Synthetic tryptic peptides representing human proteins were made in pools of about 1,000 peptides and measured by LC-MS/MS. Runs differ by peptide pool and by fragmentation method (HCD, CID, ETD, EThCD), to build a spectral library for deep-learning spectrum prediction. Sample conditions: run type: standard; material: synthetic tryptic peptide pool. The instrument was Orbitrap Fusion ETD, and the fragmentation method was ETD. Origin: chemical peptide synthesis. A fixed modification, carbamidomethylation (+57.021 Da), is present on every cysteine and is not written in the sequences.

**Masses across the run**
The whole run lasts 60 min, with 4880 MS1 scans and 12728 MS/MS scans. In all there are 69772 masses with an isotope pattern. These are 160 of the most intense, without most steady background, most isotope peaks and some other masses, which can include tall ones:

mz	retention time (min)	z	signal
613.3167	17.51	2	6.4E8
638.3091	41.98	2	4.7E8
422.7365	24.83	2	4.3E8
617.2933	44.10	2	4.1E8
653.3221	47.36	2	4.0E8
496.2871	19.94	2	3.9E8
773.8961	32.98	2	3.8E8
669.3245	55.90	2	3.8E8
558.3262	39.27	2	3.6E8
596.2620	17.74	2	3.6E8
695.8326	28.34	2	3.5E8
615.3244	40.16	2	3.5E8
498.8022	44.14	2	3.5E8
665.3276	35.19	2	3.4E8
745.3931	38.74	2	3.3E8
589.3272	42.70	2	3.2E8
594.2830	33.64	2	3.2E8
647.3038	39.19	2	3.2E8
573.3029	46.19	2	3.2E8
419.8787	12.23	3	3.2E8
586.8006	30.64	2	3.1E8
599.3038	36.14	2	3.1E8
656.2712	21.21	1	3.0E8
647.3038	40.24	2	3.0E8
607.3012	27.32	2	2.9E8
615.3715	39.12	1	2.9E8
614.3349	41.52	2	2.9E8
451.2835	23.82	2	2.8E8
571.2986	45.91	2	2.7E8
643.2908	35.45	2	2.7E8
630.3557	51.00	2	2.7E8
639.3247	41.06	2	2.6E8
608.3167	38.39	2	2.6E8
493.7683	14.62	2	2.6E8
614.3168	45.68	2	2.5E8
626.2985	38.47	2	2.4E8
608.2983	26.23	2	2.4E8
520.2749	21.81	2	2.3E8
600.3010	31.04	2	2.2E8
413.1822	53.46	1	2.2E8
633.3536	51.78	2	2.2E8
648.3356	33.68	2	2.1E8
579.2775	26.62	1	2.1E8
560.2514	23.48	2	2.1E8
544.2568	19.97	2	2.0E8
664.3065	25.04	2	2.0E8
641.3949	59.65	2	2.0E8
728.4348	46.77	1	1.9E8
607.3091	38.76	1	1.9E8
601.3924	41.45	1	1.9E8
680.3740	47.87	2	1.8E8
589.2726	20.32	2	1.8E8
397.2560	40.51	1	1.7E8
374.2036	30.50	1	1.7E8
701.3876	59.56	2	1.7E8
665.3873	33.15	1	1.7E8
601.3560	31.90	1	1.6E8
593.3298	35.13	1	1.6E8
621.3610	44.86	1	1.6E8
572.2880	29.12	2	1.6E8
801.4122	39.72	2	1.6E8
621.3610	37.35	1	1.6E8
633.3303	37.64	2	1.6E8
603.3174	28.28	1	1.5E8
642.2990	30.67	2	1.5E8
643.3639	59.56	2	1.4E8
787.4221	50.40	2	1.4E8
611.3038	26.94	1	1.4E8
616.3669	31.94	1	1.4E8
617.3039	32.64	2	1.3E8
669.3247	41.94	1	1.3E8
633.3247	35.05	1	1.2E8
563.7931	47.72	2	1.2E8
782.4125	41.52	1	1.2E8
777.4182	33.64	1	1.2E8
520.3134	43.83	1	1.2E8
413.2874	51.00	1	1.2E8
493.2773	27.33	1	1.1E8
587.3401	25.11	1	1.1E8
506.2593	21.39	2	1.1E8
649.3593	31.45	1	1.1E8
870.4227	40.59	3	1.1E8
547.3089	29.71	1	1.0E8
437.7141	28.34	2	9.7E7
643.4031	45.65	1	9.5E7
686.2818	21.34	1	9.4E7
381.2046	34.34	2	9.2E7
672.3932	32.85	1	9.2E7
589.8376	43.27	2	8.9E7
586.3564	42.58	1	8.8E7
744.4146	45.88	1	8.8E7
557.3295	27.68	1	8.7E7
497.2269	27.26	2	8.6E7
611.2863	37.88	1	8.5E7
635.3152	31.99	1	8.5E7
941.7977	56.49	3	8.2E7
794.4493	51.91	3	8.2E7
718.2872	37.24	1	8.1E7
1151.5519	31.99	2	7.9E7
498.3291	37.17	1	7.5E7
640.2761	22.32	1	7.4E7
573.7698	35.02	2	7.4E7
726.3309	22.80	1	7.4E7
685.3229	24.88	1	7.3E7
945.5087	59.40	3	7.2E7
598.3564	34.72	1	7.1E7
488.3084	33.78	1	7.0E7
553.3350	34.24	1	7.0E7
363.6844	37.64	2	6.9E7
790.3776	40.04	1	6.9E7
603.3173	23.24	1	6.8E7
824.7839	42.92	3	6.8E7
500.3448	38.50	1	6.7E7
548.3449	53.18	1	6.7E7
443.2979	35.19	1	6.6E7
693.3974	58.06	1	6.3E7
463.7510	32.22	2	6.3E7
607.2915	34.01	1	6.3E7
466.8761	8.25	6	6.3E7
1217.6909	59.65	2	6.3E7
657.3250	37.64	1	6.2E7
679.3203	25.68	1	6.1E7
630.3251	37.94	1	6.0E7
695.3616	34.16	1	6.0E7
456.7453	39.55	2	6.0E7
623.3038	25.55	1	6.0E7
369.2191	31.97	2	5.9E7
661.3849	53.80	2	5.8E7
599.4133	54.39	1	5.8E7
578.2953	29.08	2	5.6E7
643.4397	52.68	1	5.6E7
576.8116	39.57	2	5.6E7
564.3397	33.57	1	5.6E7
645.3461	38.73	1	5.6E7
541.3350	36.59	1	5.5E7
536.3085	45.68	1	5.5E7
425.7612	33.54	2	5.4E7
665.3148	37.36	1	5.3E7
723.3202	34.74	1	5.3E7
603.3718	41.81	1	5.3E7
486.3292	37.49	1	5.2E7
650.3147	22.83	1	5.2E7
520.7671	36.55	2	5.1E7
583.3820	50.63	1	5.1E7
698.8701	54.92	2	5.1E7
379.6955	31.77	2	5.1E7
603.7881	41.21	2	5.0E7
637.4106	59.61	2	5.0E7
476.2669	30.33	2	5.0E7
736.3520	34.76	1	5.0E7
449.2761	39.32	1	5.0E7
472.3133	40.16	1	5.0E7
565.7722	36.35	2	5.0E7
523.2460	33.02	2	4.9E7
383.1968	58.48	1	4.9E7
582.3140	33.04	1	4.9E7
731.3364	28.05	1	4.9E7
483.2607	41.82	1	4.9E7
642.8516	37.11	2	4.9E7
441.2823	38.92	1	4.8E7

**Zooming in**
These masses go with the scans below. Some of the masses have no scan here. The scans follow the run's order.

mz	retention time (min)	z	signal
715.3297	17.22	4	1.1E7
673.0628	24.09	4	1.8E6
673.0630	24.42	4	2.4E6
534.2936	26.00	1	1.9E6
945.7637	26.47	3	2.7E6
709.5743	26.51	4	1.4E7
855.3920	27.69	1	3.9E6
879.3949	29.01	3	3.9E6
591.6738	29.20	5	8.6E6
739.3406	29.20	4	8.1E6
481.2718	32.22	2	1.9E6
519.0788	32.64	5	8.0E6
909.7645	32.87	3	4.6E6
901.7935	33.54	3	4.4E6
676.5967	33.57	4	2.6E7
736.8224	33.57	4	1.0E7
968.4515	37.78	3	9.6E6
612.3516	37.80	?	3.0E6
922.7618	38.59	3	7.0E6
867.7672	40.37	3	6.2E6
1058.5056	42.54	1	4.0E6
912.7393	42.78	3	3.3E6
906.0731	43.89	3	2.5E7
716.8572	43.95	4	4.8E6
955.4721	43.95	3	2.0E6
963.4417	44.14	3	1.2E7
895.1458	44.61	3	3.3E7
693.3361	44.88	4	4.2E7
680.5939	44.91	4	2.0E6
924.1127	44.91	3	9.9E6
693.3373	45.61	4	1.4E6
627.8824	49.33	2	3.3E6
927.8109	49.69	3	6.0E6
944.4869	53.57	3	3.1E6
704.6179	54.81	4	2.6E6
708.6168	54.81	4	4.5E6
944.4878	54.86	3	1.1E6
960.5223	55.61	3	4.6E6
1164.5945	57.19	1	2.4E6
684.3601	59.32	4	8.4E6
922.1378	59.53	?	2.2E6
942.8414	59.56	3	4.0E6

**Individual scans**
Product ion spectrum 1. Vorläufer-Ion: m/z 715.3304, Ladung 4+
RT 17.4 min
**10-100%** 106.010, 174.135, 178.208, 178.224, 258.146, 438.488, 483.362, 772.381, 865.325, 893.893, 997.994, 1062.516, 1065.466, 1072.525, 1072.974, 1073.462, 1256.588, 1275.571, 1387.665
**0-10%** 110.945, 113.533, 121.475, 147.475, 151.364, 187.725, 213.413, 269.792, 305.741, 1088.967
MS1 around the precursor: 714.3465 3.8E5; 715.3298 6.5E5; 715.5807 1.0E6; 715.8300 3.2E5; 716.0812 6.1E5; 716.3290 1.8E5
Peptide call: RHLATHAEPGQEQAEPPQECVECGK (60%)
Fragment matches:
  1256.59 c22^2
  997.99 c18^2
  1062.52 c19^2
  772.38 c14^2
  865.33 z7
  174.14 c1

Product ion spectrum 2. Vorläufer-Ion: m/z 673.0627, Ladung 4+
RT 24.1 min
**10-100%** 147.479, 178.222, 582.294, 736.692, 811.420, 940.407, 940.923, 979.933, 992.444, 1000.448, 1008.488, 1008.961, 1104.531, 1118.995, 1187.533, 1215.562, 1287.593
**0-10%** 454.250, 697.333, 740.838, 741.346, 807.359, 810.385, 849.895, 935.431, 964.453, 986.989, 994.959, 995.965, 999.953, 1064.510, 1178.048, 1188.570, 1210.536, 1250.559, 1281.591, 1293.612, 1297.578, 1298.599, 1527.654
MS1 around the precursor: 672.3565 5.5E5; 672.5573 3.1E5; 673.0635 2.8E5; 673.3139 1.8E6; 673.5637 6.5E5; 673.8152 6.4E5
Peptide call: SSSGYPPNQGAFSTEQSHYPPHSVK (90%)
Fragment matches:
  940.41 c18^2
  1119.00 c21^2
  811.42 z7
  582.29 z10^2
  1187.53 c22^2
  992.44 c10
  454.25 z4
  935.43 c9
  741.35 z13^2 iso1
  1210.54 c12
  1293.61 z24^2
  1297.58 c13
  849.90 z15^2
  1527.65 c15
  807.36 c8
  697.33 z12^2
  1178.05 z21^2
  740.84 z13^2

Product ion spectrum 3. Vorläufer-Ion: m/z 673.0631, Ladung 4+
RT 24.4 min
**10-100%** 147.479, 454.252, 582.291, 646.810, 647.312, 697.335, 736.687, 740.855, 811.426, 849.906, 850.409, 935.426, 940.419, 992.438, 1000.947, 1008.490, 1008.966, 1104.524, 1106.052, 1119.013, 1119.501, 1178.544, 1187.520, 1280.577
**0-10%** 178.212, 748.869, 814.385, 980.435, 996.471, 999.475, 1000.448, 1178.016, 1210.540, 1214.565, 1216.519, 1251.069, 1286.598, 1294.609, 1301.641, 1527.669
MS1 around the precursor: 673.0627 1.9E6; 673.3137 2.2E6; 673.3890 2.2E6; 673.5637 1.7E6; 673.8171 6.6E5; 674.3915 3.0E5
The same precursor as scan 2 and at about the same time. The peaks in common include that scan's c21^2, c22^2, z4, z7, z10^2, z12^2, z13^2 and z15^2.
Peptide call: SSSGYPPNQGAFSTEQSHYPPHSVK (99%)
Fragment matches:
  940.42 c18^2
  1119.01 c21^2
  811.43 z7
  1187.52 c22^2
  935.43 c9
  850.41 z15^2 iso1
  740.86 z13^2
  582.29 z10^2
  992.44 c10
  454.25 z4
  849.91 z15^2
  1280.58 c24^2
  697.34 z12^2
  647.31 z11^2 iso1
  646.81 z11^2
  1527.67 c15
  1210.54 c12
  814.39 z14^2
  999.48 z18^2

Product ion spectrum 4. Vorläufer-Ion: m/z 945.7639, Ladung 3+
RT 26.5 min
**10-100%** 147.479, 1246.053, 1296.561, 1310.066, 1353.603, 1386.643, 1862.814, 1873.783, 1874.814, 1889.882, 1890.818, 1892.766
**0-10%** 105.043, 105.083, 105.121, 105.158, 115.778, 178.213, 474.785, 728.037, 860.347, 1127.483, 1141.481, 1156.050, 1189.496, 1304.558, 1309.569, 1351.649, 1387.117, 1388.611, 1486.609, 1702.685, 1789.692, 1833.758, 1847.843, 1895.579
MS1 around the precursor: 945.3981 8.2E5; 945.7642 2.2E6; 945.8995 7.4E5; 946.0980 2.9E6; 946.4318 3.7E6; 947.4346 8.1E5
Peptide call: LNTIIYSPESTDSGNTHQTHM[+15.9949]EESK (90%)
Fragment matches:
  1353.60 c24^2
  1246.05 z22^2
  1296.56 z23^2
  1310.07 c23^2
  1351.65 c12
  1486.61 z13+H
  1847.84 c17
  1189.50 z21^2
  1702.69 z15+H

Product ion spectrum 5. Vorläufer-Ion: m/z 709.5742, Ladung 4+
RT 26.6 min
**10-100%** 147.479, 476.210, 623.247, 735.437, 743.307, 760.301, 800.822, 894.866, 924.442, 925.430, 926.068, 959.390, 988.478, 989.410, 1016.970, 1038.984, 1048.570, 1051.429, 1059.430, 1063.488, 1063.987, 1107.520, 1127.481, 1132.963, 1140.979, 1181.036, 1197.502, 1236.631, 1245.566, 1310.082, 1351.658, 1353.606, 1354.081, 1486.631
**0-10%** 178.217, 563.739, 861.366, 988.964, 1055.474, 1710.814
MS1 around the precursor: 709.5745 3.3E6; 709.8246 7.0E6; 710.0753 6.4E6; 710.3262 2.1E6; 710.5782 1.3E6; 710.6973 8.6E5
The same neutral mass as scan 4, in a different charge state and at about the same time. The peaks in common include that scan's c12, c23^2 and c24^2.
Peptide call: LNTIIYSPESTDSGNTHQTHM[+15.9949]EESK (99%)
Fragment matches:
  1051.43 z19^2
  1310.08 c23^2
  735.44 c6
  924.44 c17^2
  1107.52 c20^2
  1245.57 c22^2
  1132.96 z20^2
  894.87 z16^2
  1353.61 c24^2
  1038.98 c19^2
  1181.04 c21^2
  800.82 z14^2
  743.31 z13^2
  1351.66 c12
  1048.57 c9
  1127.48 z9+H
  989.41 z8
  476.21 z4
  623.25 z5
  760.30 z6
  959.39 z17^2
  1236.63 c11
  988.48 c18^2
  563.74 z9^2
  1710.81 c16
  861.37 z7

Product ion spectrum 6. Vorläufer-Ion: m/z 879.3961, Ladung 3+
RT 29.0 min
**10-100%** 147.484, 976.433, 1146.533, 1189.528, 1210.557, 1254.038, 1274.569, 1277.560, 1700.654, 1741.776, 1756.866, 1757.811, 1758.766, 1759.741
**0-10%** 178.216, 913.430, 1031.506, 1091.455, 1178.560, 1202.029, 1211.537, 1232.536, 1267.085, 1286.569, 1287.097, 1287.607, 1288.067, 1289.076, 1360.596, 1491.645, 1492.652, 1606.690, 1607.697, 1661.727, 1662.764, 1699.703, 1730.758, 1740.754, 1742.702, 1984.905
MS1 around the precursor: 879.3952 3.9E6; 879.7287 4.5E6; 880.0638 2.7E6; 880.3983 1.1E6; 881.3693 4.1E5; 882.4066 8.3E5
Peptide call: SEPPPETLYDSGASVDSSGHTVM[+15.9949]EK (90%)
Fragment matches:
  1254.04 c24^2
  1189.53 z11
  1146.53 c10
  1492.65 z15+H
  1031.51 c9
  1662.76 c16
  1607.70 z16+H
  1491.65 z15
  1267.09 z24^2
  1606.69 z16

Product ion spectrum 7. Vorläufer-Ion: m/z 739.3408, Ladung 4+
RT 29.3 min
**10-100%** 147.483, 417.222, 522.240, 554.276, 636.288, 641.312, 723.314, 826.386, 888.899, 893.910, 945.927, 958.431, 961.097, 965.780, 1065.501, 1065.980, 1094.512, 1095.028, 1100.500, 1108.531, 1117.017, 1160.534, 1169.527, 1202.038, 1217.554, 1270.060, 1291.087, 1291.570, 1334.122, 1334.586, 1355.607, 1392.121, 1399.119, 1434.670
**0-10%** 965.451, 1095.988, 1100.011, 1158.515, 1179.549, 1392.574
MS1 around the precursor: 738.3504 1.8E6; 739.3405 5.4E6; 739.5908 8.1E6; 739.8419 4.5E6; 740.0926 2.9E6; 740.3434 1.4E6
Peptide call: RDQHSQGDVENNHIENQLTSNFESR (99%)
Fragment matches:
  1160.53 c20^2
  1217.55 c21^2
  636.29 z5
  1065.50 z9
  888.90 c15^2
  945.93 c16^2
  1117.02 c19^2
  826.39 c7
  1169.53 c10
  723.31 z6
  1399.12 c24^2
  893.91 z15^2
  958.43 z16^2
  1270.06 z22^2
  1355.61 c23^2
  417.22 c3
  1291.09 c22^2
  522.24 z4
  641.31 c5
  554.28 c4
  1179.55 z10

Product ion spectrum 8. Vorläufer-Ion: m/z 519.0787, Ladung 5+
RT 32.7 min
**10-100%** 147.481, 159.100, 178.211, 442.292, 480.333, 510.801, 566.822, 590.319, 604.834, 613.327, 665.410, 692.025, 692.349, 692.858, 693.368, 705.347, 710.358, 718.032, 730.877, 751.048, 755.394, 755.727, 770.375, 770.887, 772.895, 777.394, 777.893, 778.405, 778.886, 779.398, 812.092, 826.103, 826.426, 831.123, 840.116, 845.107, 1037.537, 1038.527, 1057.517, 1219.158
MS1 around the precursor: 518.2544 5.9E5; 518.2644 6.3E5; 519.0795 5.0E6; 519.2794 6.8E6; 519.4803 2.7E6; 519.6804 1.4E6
Peptide call: VLIHAGGCANVVDHQGASPLHLAVR (90%)
Fragment matches:
  604.83 c12^2
  812.09 c24^3
  692.86 z13^2
  159.10 z1
  730.88 c14^2
  566.82 z11^2
  755.73 c22^3 iso1
  480.33 c4
  442.29 z4
  755.39 c22^3
  826.10 z24^3
  665.41 c7

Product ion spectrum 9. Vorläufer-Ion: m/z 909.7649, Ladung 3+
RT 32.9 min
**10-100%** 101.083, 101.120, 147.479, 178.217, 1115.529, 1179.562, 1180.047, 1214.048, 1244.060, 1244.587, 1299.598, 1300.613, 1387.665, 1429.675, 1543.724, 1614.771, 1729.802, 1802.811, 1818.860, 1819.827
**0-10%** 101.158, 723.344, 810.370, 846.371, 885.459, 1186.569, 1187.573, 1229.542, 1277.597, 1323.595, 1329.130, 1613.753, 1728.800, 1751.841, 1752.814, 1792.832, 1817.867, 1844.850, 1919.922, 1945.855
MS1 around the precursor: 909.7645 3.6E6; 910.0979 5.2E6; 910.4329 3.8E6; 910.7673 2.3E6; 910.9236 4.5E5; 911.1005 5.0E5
Peptide call: [-17.0265]-QLEHQSSAPHNISNWDTEQIQPGK (99%)
Fragment matches:
  1300.61 z23^2
  1299.60 z11
  1115.53 c10
  1614.77 z14+H
  1179.56 z21^2
  1429.68 c13
  1729.80 c15
  1543.72 c14
  1244.06 z22^2
  810.37 c7
  885.46 z8+H
  1945.86 c17
  1728.80 c15-H
  1229.54 c11
  1613.75 z14
  1187.57 z10+H iso1
  1844.85 c16
  1186.57 z10+H
  723.34 c6
  1919.92 z17+H

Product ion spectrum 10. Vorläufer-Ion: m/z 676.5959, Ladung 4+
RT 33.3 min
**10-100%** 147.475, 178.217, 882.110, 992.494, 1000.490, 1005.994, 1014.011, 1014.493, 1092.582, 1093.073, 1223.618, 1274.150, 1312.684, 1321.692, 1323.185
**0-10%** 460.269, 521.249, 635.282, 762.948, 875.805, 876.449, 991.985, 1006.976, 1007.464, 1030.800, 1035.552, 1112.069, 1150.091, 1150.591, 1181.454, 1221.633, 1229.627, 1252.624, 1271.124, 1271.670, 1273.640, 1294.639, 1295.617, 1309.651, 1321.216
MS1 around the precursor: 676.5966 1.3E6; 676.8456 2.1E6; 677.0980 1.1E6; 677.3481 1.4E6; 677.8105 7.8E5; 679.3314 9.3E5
Peptide call: M[+15.9949]VAADNQDTSNLPQLAVPAPRVSHR (90%)
Fragment matches:
  1092.58 z20^2
  1274.15 c24^2 iso1
  1150.59 z21^2 iso1
  1035.55 z19^2
  762.95 z14^2
  1112.07 c21^2
  1273.64 c24^2
  635.28 c6
  1150.09 z21^2

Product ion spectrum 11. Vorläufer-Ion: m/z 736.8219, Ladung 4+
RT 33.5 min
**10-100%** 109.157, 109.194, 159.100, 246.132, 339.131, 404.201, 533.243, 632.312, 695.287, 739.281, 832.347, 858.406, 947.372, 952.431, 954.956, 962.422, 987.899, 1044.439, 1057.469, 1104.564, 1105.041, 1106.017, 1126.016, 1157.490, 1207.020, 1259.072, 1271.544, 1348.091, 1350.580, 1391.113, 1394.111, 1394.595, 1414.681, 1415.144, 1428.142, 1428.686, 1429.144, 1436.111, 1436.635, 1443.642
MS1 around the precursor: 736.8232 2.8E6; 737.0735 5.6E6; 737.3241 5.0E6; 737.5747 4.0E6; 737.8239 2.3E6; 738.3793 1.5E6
Peptide call: M[+15.9949]SSCPVHDCPSWDPERLEPVETGSR (99%)
Fragment matches:
  1394.11 c24^2
  1271.54 c21^2
  1057.47 z18^2
  1044.44 c17^2
  695.29 c6
  159.10 z1
  832.35 c7
  404.20 z4
  1126.02 z19^2
  858.41 z8
  1157.49 c19^2
  1207.02 c20^2
  987.90 c16^2
  632.31 z6
  1350.58 c23^2
  947.37 c8
  533.24 z5
  1391.11 z24^2
  246.13 z2
  339.13 c3
  739.28 c12^2

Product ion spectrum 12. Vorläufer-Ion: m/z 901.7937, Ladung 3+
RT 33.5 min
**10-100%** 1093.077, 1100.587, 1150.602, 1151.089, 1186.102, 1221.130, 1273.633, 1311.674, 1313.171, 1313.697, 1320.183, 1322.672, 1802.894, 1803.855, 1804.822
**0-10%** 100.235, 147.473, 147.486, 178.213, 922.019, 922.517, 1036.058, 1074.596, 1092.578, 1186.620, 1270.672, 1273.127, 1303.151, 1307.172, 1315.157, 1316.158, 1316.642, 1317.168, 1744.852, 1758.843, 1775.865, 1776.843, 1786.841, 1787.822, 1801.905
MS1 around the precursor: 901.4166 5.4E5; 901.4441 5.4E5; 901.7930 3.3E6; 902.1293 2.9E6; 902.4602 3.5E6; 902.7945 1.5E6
Peptide call: M[+15.9949]VAADNQDTSNLPQLAVPAPRVSHR (60%)
Fragment matches:
  1221.13 z23^2
  1273.63 c24^2
  1801.91 c17
  1270.67 z24^2
  1092.58 z20^2

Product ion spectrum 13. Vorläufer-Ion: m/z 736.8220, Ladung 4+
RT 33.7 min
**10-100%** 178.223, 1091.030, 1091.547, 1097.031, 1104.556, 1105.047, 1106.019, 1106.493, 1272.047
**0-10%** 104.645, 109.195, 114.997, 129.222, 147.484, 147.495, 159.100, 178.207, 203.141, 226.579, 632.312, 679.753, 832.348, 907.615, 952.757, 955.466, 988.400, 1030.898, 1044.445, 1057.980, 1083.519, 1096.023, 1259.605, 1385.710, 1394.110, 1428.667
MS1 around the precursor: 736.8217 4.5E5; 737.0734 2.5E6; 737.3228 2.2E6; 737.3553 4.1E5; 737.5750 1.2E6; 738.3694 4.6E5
The same precursor as scan 11 and at about the same time. Shared peaks include that scan's c7, c17^2, c24^2, z1 and z6.
Peptide call: M[+15.9949]SSCPVHDCPSWDPERLEPVETGSR (60%)
Fragment matches:
  632.31 z6
  1044.45 c17^2
  1394.11 c24^2
  832.35 c7
  159.10 z1

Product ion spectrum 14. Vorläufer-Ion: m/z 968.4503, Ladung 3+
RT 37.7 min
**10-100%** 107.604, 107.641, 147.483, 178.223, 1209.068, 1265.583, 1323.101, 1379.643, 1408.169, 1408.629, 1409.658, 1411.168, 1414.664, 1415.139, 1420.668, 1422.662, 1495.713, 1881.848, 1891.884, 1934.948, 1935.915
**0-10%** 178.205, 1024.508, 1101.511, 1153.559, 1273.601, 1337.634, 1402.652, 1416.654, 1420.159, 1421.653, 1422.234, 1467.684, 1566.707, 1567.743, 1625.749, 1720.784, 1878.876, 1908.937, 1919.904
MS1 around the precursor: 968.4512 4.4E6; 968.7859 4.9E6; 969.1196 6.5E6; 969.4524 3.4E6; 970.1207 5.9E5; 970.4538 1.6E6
Peptide call: ELDEPGEQVSVHTGEQEM[+15.9949]FLQETVR (90%)
Fragment matches:
  1265.58 z22^2
  1323.10 z23^2
  1881.85 c17
  1495.71 c14
  1209.07 c21^2
  1409.66 z11
  1891.88 z16+H
  1379.64 z24^2
  1467.68 z12+H
  1337.63 c12
  1153.56 z9+H
  1101.51 c10
  1567.74 z13

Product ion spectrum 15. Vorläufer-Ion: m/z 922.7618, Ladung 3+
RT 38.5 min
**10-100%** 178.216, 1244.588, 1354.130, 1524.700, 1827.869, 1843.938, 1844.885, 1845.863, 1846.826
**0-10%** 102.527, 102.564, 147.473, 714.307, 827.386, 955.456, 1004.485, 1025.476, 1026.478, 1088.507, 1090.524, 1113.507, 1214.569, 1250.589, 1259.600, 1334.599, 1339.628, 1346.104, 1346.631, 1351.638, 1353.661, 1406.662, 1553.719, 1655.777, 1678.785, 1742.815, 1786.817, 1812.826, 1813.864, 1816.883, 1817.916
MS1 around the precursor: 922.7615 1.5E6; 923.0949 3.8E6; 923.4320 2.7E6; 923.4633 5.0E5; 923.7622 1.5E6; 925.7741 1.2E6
Peptide call: HESLDDLQASTYFGPTPVM[+15.9949]GTQEAR (90%)
Fragment matches:
  1244.59 z12+H
  1524.70 c13
  1214.57 c11
  1553.72 z14
  1678.79 c15
  1259.60 y12
  1742.82 z16+H
  955.46 c8
  1026.48 c9
  1090.52 z10+H
  1004.49 y9
  1655.78 z15+H
  1812.83 z17
  1113.51 c10
  827.39 c7
  714.31 c6
  1025.48 c9-H

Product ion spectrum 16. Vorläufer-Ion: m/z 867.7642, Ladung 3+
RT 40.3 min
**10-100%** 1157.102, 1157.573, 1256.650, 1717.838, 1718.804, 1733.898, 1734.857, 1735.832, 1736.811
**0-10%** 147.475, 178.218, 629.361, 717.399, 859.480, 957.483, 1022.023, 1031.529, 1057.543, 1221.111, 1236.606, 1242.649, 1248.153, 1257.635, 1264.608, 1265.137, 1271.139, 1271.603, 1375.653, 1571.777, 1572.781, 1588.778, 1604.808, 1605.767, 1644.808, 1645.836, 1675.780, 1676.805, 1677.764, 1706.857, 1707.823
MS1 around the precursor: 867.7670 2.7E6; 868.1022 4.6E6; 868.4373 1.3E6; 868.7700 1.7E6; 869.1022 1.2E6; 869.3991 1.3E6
Peptide call: GSQLSARAADGSPCNVLLCSVVPSR (90%)
Fragment matches:
  1157.10 z22^2
  1264.61 z24^2
  1221.11 z23^2
  1031.53 c11
  1588.78 c16
  629.36 z6+H
  717.40 c7
  1572.78 z14 iso1
  859.48 c9
  1571.78 z14
  1375.65 c14

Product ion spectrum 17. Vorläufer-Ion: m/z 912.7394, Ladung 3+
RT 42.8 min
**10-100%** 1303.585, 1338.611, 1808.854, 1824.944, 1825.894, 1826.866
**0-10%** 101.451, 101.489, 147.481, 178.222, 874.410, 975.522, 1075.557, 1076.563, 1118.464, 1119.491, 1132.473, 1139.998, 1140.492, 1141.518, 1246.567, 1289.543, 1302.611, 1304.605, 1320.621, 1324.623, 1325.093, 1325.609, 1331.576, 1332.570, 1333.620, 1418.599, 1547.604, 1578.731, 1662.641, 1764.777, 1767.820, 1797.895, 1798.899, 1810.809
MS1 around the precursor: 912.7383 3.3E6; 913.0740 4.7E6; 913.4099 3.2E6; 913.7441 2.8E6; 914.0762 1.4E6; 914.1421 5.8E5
Peptide call: DNVIHYDDEGGGEEDTQAFDIGALR (90%)
Fragment matches:
  1662.64 c15
  1578.73 y15
  1118.46 c9
  1547.60 c14
  1140.00 z21^2
  1075.56 z10
  874.41 c7
  1418.60 c13
  1289.54 c12
  975.52 z9+H

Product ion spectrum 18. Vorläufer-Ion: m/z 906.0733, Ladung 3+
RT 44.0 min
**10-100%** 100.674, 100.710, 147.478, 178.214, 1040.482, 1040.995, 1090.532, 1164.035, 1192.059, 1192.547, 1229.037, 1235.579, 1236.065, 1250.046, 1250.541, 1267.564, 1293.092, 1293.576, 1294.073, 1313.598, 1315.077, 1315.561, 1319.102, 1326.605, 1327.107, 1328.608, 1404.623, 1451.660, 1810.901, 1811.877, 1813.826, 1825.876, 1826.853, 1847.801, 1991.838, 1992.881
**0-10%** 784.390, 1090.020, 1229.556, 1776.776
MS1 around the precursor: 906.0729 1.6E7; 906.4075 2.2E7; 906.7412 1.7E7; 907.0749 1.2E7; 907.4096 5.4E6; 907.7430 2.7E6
Peptide call: DDSGM[+15.9949]VAPSNIFHQPM[+15.9949]ASGFVDFSK (99%)
Fragment matches:
  1294.07 c24^2
  1250.54 c23^2
  1235.58 z23^2
  1991.84 c19
  1313.60 z12
  1451.66 z13+H
  1293.09 z24^2
  1404.62 c13
  1847.80 c17
  1267.56 c12
  1192.06 z22^2
  1040.48 z19^2
  784.39 z7+H
  1776.78 c16
  1090.02 z20^2

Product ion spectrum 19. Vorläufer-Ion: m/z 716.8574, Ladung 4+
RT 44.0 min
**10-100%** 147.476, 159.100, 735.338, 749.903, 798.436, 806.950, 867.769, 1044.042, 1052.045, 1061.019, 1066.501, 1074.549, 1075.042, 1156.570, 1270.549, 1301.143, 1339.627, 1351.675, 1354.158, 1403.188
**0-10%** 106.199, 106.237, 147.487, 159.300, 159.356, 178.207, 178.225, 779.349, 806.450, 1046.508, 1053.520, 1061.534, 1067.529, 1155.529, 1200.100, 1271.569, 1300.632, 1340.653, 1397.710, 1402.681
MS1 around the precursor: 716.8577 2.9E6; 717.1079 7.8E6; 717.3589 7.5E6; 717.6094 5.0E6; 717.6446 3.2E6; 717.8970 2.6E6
Peptide call: FTAMSSHFTQDLLPEQGIQDAFPKR (90%)
Fragment matches:
  1354.16 c24^2
  159.10 z1
  798.44 z14^2
  1044.04 z18^2
  1270.55 c11
  1155.53 c10
  779.35 c7
  1300.63 z23^2

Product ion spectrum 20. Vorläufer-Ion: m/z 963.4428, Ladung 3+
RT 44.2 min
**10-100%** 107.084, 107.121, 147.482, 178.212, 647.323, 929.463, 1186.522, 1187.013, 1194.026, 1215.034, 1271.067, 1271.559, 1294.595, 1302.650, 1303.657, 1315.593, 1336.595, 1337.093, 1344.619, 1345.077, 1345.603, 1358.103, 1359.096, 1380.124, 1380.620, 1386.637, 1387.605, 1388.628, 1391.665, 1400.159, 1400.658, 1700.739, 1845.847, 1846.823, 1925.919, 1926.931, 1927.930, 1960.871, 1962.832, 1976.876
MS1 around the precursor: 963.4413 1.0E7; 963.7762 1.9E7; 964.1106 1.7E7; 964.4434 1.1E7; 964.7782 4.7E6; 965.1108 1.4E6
Peptide call: VTFPGYFTDSCSSHPLYNPAELEEK (60%)
Fragment matches:
  1337.09 z23^2 iso1
  1960.87 z17+H
  1315.59 c23^2
  1336.60 z23^2
  1380.12 c24^2
  929.46 c8-H
  1976.88 c17
  647.32 y5
  1700.74 c15

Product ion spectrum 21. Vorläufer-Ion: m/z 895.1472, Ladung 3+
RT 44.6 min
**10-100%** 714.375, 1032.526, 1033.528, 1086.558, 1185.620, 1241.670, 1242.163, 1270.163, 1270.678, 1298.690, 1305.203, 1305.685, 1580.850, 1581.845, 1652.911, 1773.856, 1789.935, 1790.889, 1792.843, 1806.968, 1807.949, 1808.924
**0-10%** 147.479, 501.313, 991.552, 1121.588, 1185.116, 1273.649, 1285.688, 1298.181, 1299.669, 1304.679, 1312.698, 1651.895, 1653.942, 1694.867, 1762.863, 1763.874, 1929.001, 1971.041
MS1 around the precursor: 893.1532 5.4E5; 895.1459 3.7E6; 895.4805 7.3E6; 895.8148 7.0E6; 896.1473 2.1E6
Peptide call: QGLQVLTHPEPPLPQGPYTEGVLGR (90%)
Fragment matches:
  1790.89 z17
  1242.16 z23^2 iso1
  1033.53 z10+H
  1806.97 c17
  1185.62 z22^2 iso1
  1652.91 c15
  1241.67 z23^2
  1270.16 z24^2
  1032.53 z10
  1694.87 z16+H
  1185.12 z22^2
  991.55 c9
  1273.65 y12
  501.31 y5
  1651.90 c15-H

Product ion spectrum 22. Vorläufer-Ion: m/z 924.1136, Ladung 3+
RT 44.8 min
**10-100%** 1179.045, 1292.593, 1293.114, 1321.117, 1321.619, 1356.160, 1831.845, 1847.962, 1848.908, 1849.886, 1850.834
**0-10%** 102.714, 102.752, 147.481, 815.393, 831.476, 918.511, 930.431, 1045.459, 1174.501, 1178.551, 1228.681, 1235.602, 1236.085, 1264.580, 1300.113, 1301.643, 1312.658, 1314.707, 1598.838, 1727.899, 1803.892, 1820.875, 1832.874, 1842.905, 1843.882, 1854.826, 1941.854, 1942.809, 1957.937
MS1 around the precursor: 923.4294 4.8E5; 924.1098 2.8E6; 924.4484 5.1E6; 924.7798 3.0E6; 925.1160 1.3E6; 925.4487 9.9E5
Peptide call: LGDIHFDDDEHFTPPTSDTGISLLK (90%)
Fragment matches:
  1321.62 c24^2 iso1
  1321.12 c24^2
  1292.59 z23^2
  1228.68 y12
  1314.71 z13+H
  1842.91 z17+H
  930.43 c8
  1174.50 c10
  1045.46 c9
  1264.58 c23^2
  1598.84 z15+H
  1854.83 c16
  918.51 z9+H
  1957.94 z18+H
  815.39 c7
  1941.85 c17
  1178.55 z21^2
  831.48 z8+H

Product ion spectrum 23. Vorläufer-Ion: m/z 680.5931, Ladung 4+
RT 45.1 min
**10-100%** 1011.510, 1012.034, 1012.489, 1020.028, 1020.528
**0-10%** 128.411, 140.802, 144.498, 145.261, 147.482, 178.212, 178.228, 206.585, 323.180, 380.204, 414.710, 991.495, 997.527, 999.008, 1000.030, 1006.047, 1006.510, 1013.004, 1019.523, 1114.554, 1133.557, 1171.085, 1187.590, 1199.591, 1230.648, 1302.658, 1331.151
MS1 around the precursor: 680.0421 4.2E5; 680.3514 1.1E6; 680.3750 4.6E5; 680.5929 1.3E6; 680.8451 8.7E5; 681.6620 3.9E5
Peptide call: HPAGSLHFTAEILLEHDINDSFQK (60%)
Fragment matches:
  1000.03 c18^2
  1171.09 z20^2
  1199.59 z21^2
  1114.55 c20^2
  380.20 c4
  323.18 c3

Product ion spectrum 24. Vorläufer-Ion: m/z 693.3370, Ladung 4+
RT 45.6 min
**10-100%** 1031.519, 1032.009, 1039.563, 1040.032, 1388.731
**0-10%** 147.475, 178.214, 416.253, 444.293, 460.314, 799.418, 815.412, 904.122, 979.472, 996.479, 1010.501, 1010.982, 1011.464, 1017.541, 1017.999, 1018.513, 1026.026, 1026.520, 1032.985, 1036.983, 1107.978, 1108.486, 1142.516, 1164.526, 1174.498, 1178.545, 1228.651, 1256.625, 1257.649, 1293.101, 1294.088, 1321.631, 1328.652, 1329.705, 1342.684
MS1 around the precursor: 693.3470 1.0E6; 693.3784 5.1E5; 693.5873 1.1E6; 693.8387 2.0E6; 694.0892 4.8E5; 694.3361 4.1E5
The same neutral mass as scan 22, in a different charge state. The peaks in common include that scan's c7, c10 and z21^2.
Peptide call: LGDIHFDDDEHFTPPTSDTGISLLK (60%)
Fragment matches:
  444.29 z4
  1164.53 c21^2
  1108.49 c20^2 iso1
  1178.55 z21^2
  416.25 c4
  1174.50 c10
  815.41 c7
  799.42 z15^2
  1107.98 c20^2
  460.31 y4

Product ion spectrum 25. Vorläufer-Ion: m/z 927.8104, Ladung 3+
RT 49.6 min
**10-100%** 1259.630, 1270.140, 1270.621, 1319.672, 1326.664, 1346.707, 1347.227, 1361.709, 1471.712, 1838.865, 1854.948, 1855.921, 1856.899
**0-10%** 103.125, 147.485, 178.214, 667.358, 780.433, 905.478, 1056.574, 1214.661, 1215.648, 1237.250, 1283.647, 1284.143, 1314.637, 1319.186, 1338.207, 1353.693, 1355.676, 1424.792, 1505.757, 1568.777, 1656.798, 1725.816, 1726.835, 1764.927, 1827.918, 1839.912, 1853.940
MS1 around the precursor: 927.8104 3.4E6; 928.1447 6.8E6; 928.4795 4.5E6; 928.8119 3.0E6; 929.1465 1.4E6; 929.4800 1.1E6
Peptide call: QAEIAHLYIASLPDPQEATACLELK (90%)
Fragment matches:
  1259.63 y11
  1270.14 c23^2
  1326.66 c24^2
  1471.71 y13
  1284.14 z23^2 iso1
  1214.66 c11
  1056.57 c9
  1424.79 c13
  1764.93 c16
  1839.91 z17
  1319.19 z24^2
  1568.78 z14
  1726.84 z16
  1283.65 z23^2
  905.48 y8
  780.43 c7
  667.36 c6

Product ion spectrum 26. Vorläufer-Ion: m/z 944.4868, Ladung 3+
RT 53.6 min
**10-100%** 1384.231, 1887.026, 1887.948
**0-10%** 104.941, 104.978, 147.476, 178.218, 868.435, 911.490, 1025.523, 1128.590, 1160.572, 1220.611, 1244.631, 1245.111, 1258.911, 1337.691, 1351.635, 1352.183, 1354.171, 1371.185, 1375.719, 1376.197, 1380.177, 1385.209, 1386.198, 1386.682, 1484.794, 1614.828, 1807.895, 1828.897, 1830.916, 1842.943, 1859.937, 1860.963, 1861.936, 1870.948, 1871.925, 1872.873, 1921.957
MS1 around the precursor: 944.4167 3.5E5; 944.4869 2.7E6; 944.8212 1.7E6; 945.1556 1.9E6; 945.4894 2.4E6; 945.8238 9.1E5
Peptide call: LVDAIPALADELVM[+15.9949]EHGNLM[+15.9949]EHLLR (60%)
Fragment matches:
  1337.69 c24^2
  1921.96 c18
  911.49 z7
  1807.90 c17
  1220.61 z10+H
  1484.79 c14
  1025.52 z8
  1244.63 z22^2

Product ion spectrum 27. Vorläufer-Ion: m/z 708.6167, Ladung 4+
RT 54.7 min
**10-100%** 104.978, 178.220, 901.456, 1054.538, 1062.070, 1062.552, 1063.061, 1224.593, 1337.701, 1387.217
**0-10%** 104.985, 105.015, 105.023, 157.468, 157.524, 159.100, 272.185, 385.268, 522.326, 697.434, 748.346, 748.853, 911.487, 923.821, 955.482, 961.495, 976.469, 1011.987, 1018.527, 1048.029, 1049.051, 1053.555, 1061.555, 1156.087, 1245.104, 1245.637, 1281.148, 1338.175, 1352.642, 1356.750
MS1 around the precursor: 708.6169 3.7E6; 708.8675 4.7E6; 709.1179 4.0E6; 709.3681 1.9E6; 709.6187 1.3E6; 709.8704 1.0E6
Peptide call: LVDAIPALADELVM[+15.9949]EHGNLM[+15.9949]EHLLR (90%)
Fragment matches:
  1337.70 c24^2
  901.46 z24^3
  1224.59 c22^2
  385.27 z3
  748.85 z12^2 iso1
  748.35 z12^2
  1011.99 z17^2
  1281.15 c23^2
  159.10 z1
  697.43 c7
  911.49 z7
  1156.09 c21^2
  961.50 c18^2
  976.47 z16^2
  272.19 z2
  522.33 z4

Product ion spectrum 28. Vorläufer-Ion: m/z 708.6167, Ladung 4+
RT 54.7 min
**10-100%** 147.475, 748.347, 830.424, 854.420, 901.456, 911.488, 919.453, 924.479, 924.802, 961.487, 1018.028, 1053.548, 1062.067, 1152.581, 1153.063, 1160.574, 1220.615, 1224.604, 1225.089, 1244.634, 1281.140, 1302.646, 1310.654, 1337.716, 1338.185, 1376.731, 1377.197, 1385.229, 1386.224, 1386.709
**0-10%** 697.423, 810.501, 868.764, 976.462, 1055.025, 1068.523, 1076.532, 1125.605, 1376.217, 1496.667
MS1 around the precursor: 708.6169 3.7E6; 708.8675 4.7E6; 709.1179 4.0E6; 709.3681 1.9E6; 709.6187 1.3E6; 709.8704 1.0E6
The same precursor as scan 27 and at about the same time. Recurring here: that scan's c7, c18^2, c22^2, c23^2, z7, z12^2, z16^2 and z24^3.
Peptide call: LVDAIPALADELVM[+15.9949]EHGNLM[+15.9949]EHLLR (98%)
Fragment matches:
  1244.63 z22^2
  1152.58 z20^2
  854.42 z14^2
  961.49 c18^2
  911.49 z7
  901.46 z24^3
  1224.60 c22^2
  1220.62 z10+H
  1018.03 c19^2
  748.35 z12^2
  1281.14 c23^2
  697.42 c7
  976.46 z16^2
  1068.52 z18^2
  1125.61 c11
  810.50 c8

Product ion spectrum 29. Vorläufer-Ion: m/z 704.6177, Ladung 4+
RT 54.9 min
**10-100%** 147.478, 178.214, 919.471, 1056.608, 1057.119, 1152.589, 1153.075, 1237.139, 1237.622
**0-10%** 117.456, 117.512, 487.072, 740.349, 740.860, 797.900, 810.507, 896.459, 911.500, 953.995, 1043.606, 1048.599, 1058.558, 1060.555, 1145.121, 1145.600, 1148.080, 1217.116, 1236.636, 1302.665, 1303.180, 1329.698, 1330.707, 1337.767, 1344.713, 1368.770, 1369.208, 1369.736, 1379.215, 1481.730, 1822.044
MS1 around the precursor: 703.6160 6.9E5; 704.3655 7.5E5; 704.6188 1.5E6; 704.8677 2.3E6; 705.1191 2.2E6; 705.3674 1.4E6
Relative to scan 27, the neutral mass is about 16.00 Da lighter. Shared peaks include that scan's z7. Moved by the same mass, divided by the ion's charge: scan 27's c21^2 to 1148.08, c24^2 to 1329.70, z12^2 to 740.35.
Peptide call: LVDAIPALADELVMEHGNLM[+15.9949]EHLLR (80%); alternatively LVDAIPALADELVM[+15.9949]EHGNLMEHLLR (5%)
The site of the modification is ambiguous.
Fragment matches under the best match:
  1237.14 z22^2 iso1
  1337.77 c13
  1236.64 z22^2
  911.50 z7
  740.35 z12^2
  896.46 c17^2
  1329.70 c24^2
  1148.08 c21^2
  810.51 c8

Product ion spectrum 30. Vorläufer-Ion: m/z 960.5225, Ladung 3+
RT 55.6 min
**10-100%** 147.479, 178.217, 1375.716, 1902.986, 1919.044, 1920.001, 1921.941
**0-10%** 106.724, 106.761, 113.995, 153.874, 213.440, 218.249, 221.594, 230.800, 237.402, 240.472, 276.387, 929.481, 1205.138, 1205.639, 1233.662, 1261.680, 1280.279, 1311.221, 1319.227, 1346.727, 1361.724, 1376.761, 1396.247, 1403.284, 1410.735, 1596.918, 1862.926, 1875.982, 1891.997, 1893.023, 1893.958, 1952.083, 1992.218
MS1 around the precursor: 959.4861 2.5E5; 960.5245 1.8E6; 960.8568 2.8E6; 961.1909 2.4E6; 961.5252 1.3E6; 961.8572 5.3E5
Peptide call: IEVLTTTDSQKLLHQLNALLEQESR (90%)
Fragment matches:
  1375.72 z24^2
  1311.22 z23^2
  1205.64 z21^2 iso1
  1261.68 z22^2
  1361.72 c24^2
  1233.66 c11
  1952.08 c17
  1205.14 z21^2
  1596.92 c14
  1346.73 c12
  929.48 z8

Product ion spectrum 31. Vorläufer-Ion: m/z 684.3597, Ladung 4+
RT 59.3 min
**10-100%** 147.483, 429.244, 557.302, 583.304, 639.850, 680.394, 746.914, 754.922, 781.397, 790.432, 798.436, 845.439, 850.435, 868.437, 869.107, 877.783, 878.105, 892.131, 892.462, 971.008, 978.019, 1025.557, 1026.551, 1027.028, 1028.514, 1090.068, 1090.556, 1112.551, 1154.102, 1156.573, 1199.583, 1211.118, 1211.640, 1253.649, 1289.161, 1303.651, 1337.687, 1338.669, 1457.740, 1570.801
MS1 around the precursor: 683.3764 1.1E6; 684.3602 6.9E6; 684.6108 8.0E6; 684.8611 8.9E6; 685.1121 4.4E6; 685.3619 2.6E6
Peptide call: LSPNQSHLFDSLTLELQDVITHAR (99%)
Fragment matches:
  971.01 c17^2
  790.43 z14^2
  1154.10 z20^2
  781.40 c7
  869.11 z23^3
  978.02 z17^2
  1156.57 c10
  1090.07 z19^2
  1028.51 c18^2
  1289.16 c23^2
  639.85 z11^2
  583.30 z10^2
  557.30 c5
  680.39 z6
  1211.12 z21^2
  1457.74 c13
  850.44 c15^2
  746.91 z13^2
  1570.80 c14
  429.24 c4
  1253.65 c22^2

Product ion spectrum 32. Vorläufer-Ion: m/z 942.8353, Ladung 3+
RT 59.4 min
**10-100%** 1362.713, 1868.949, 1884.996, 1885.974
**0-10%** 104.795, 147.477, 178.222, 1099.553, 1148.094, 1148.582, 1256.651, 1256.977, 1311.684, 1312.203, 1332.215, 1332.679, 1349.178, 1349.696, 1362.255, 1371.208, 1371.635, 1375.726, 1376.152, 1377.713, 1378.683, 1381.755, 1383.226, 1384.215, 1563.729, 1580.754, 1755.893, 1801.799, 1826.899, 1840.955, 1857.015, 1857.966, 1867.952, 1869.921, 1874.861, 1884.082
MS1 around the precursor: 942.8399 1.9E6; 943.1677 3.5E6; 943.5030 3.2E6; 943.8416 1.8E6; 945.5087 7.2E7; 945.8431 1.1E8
Peptide call: STLTLIPLLGTHEVIFAFVM[+15.9949]DEHAR (60%)
Fragment matches:
  1311.68 z23^2
  1563.73 z13
  1148.09 z20^2

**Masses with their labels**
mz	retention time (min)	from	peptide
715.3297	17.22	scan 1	RHLATHAEPGQEQAEPPQECVECGK (uncertain)
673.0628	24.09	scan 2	SSSGYPPNQGAFSTEQSHYPPHSVK
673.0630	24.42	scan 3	SSSGYPPNQGAFSTEQSHYPPHSVK
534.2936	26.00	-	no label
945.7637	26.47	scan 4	LNTIIYSPESTDSGNTHQTHM[+15.9949]EESK
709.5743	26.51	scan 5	LNTIIYSPESTDSGNTHQTHM[+15.9949]EESK
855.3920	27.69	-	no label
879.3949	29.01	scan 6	SEPPPETLYDSGASVDSSGHTVM[+15.9949]EK
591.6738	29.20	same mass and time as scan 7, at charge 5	RDQHSQGDVENNHIENQLTSNFESR
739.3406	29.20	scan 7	RDQHSQGDVENNHIENQLTSNFESR
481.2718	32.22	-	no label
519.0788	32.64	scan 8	VLIHAGGCANVVDHQGASPLHLAVR
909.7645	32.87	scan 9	[-17.0265]-QLEHQSSAPHNISNWDTEQIQPGK
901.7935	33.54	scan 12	M[+15.9949]VAADNQDTSNLPQLAVPAPRVSHR (uncertain)
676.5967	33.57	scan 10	M[+15.9949]VAADNQDTSNLPQLAVPAPRVSHR
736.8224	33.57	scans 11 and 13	M[+15.9949]SSCPVHDCPSWDPERLEPVETGSR
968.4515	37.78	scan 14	ELDEPGEQVSVHTGEQEM[+15.9949]FLQETVR
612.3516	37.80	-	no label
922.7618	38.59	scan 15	HESLDDLQASTYFGPTPVM[+15.9949]GTQEAR
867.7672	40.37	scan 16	GSQLSARAADGSPCNVLLCSVVPSR
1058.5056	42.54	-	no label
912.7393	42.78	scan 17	DNVIHYDDEGGGEEDTQAFDIGALR
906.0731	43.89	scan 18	DDSGM[+15.9949]VAPSNIFHQPM[+15.9949]ASGFVDFSK
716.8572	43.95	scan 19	FTAMSSHFTQDLLPEQGIQDAFPKR
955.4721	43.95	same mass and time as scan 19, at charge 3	FTAMSSHFTQDLLPEQGIQDAFPKR
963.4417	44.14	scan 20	VTFPGYFTDSCSSHPLYNPAELEEK (uncertain)
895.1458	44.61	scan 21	QGLQVLTHPEPPLPQGPYTEGVLGR
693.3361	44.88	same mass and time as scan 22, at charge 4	LGDIHFDDDEHFTPPTSDTGISLLK
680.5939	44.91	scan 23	HPAGSLHFTAEILLEHDINDSFQK (uncertain)
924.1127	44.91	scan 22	LGDIHFDDDEHFTPPTSDTGISLLK
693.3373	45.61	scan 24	LGDIHFDDDEHFTPPTSDTGISLLK (uncertain)
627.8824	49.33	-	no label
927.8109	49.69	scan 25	QAEIAHLYIASLPDPQEATACLELK
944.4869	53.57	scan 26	LVDAIPALADELVM[+15.9949]EHGNLM[+15.9949]EHLLR (uncertain)
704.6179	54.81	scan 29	LVDAIPALADELVMEHGNLM[+15.9949]EHLLR (site uncertain)
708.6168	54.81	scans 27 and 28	LVDAIPALADELVM[+15.9949]EHGNLM[+15.9949]EHLLR
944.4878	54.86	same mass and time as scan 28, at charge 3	LVDAIPALADELVM[+15.9949]EHGNLM[+15.9949]EHLLR
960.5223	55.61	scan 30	IEVLTTTDSQKLLHQLNALLEQESR
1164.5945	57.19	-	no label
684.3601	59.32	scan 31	LSPNQSHLFDSLTLELQDVITHAR
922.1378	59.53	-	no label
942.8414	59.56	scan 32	STLTLIPLLGTHEVIFAFVM[+15.9949]DEHAR (uncertain)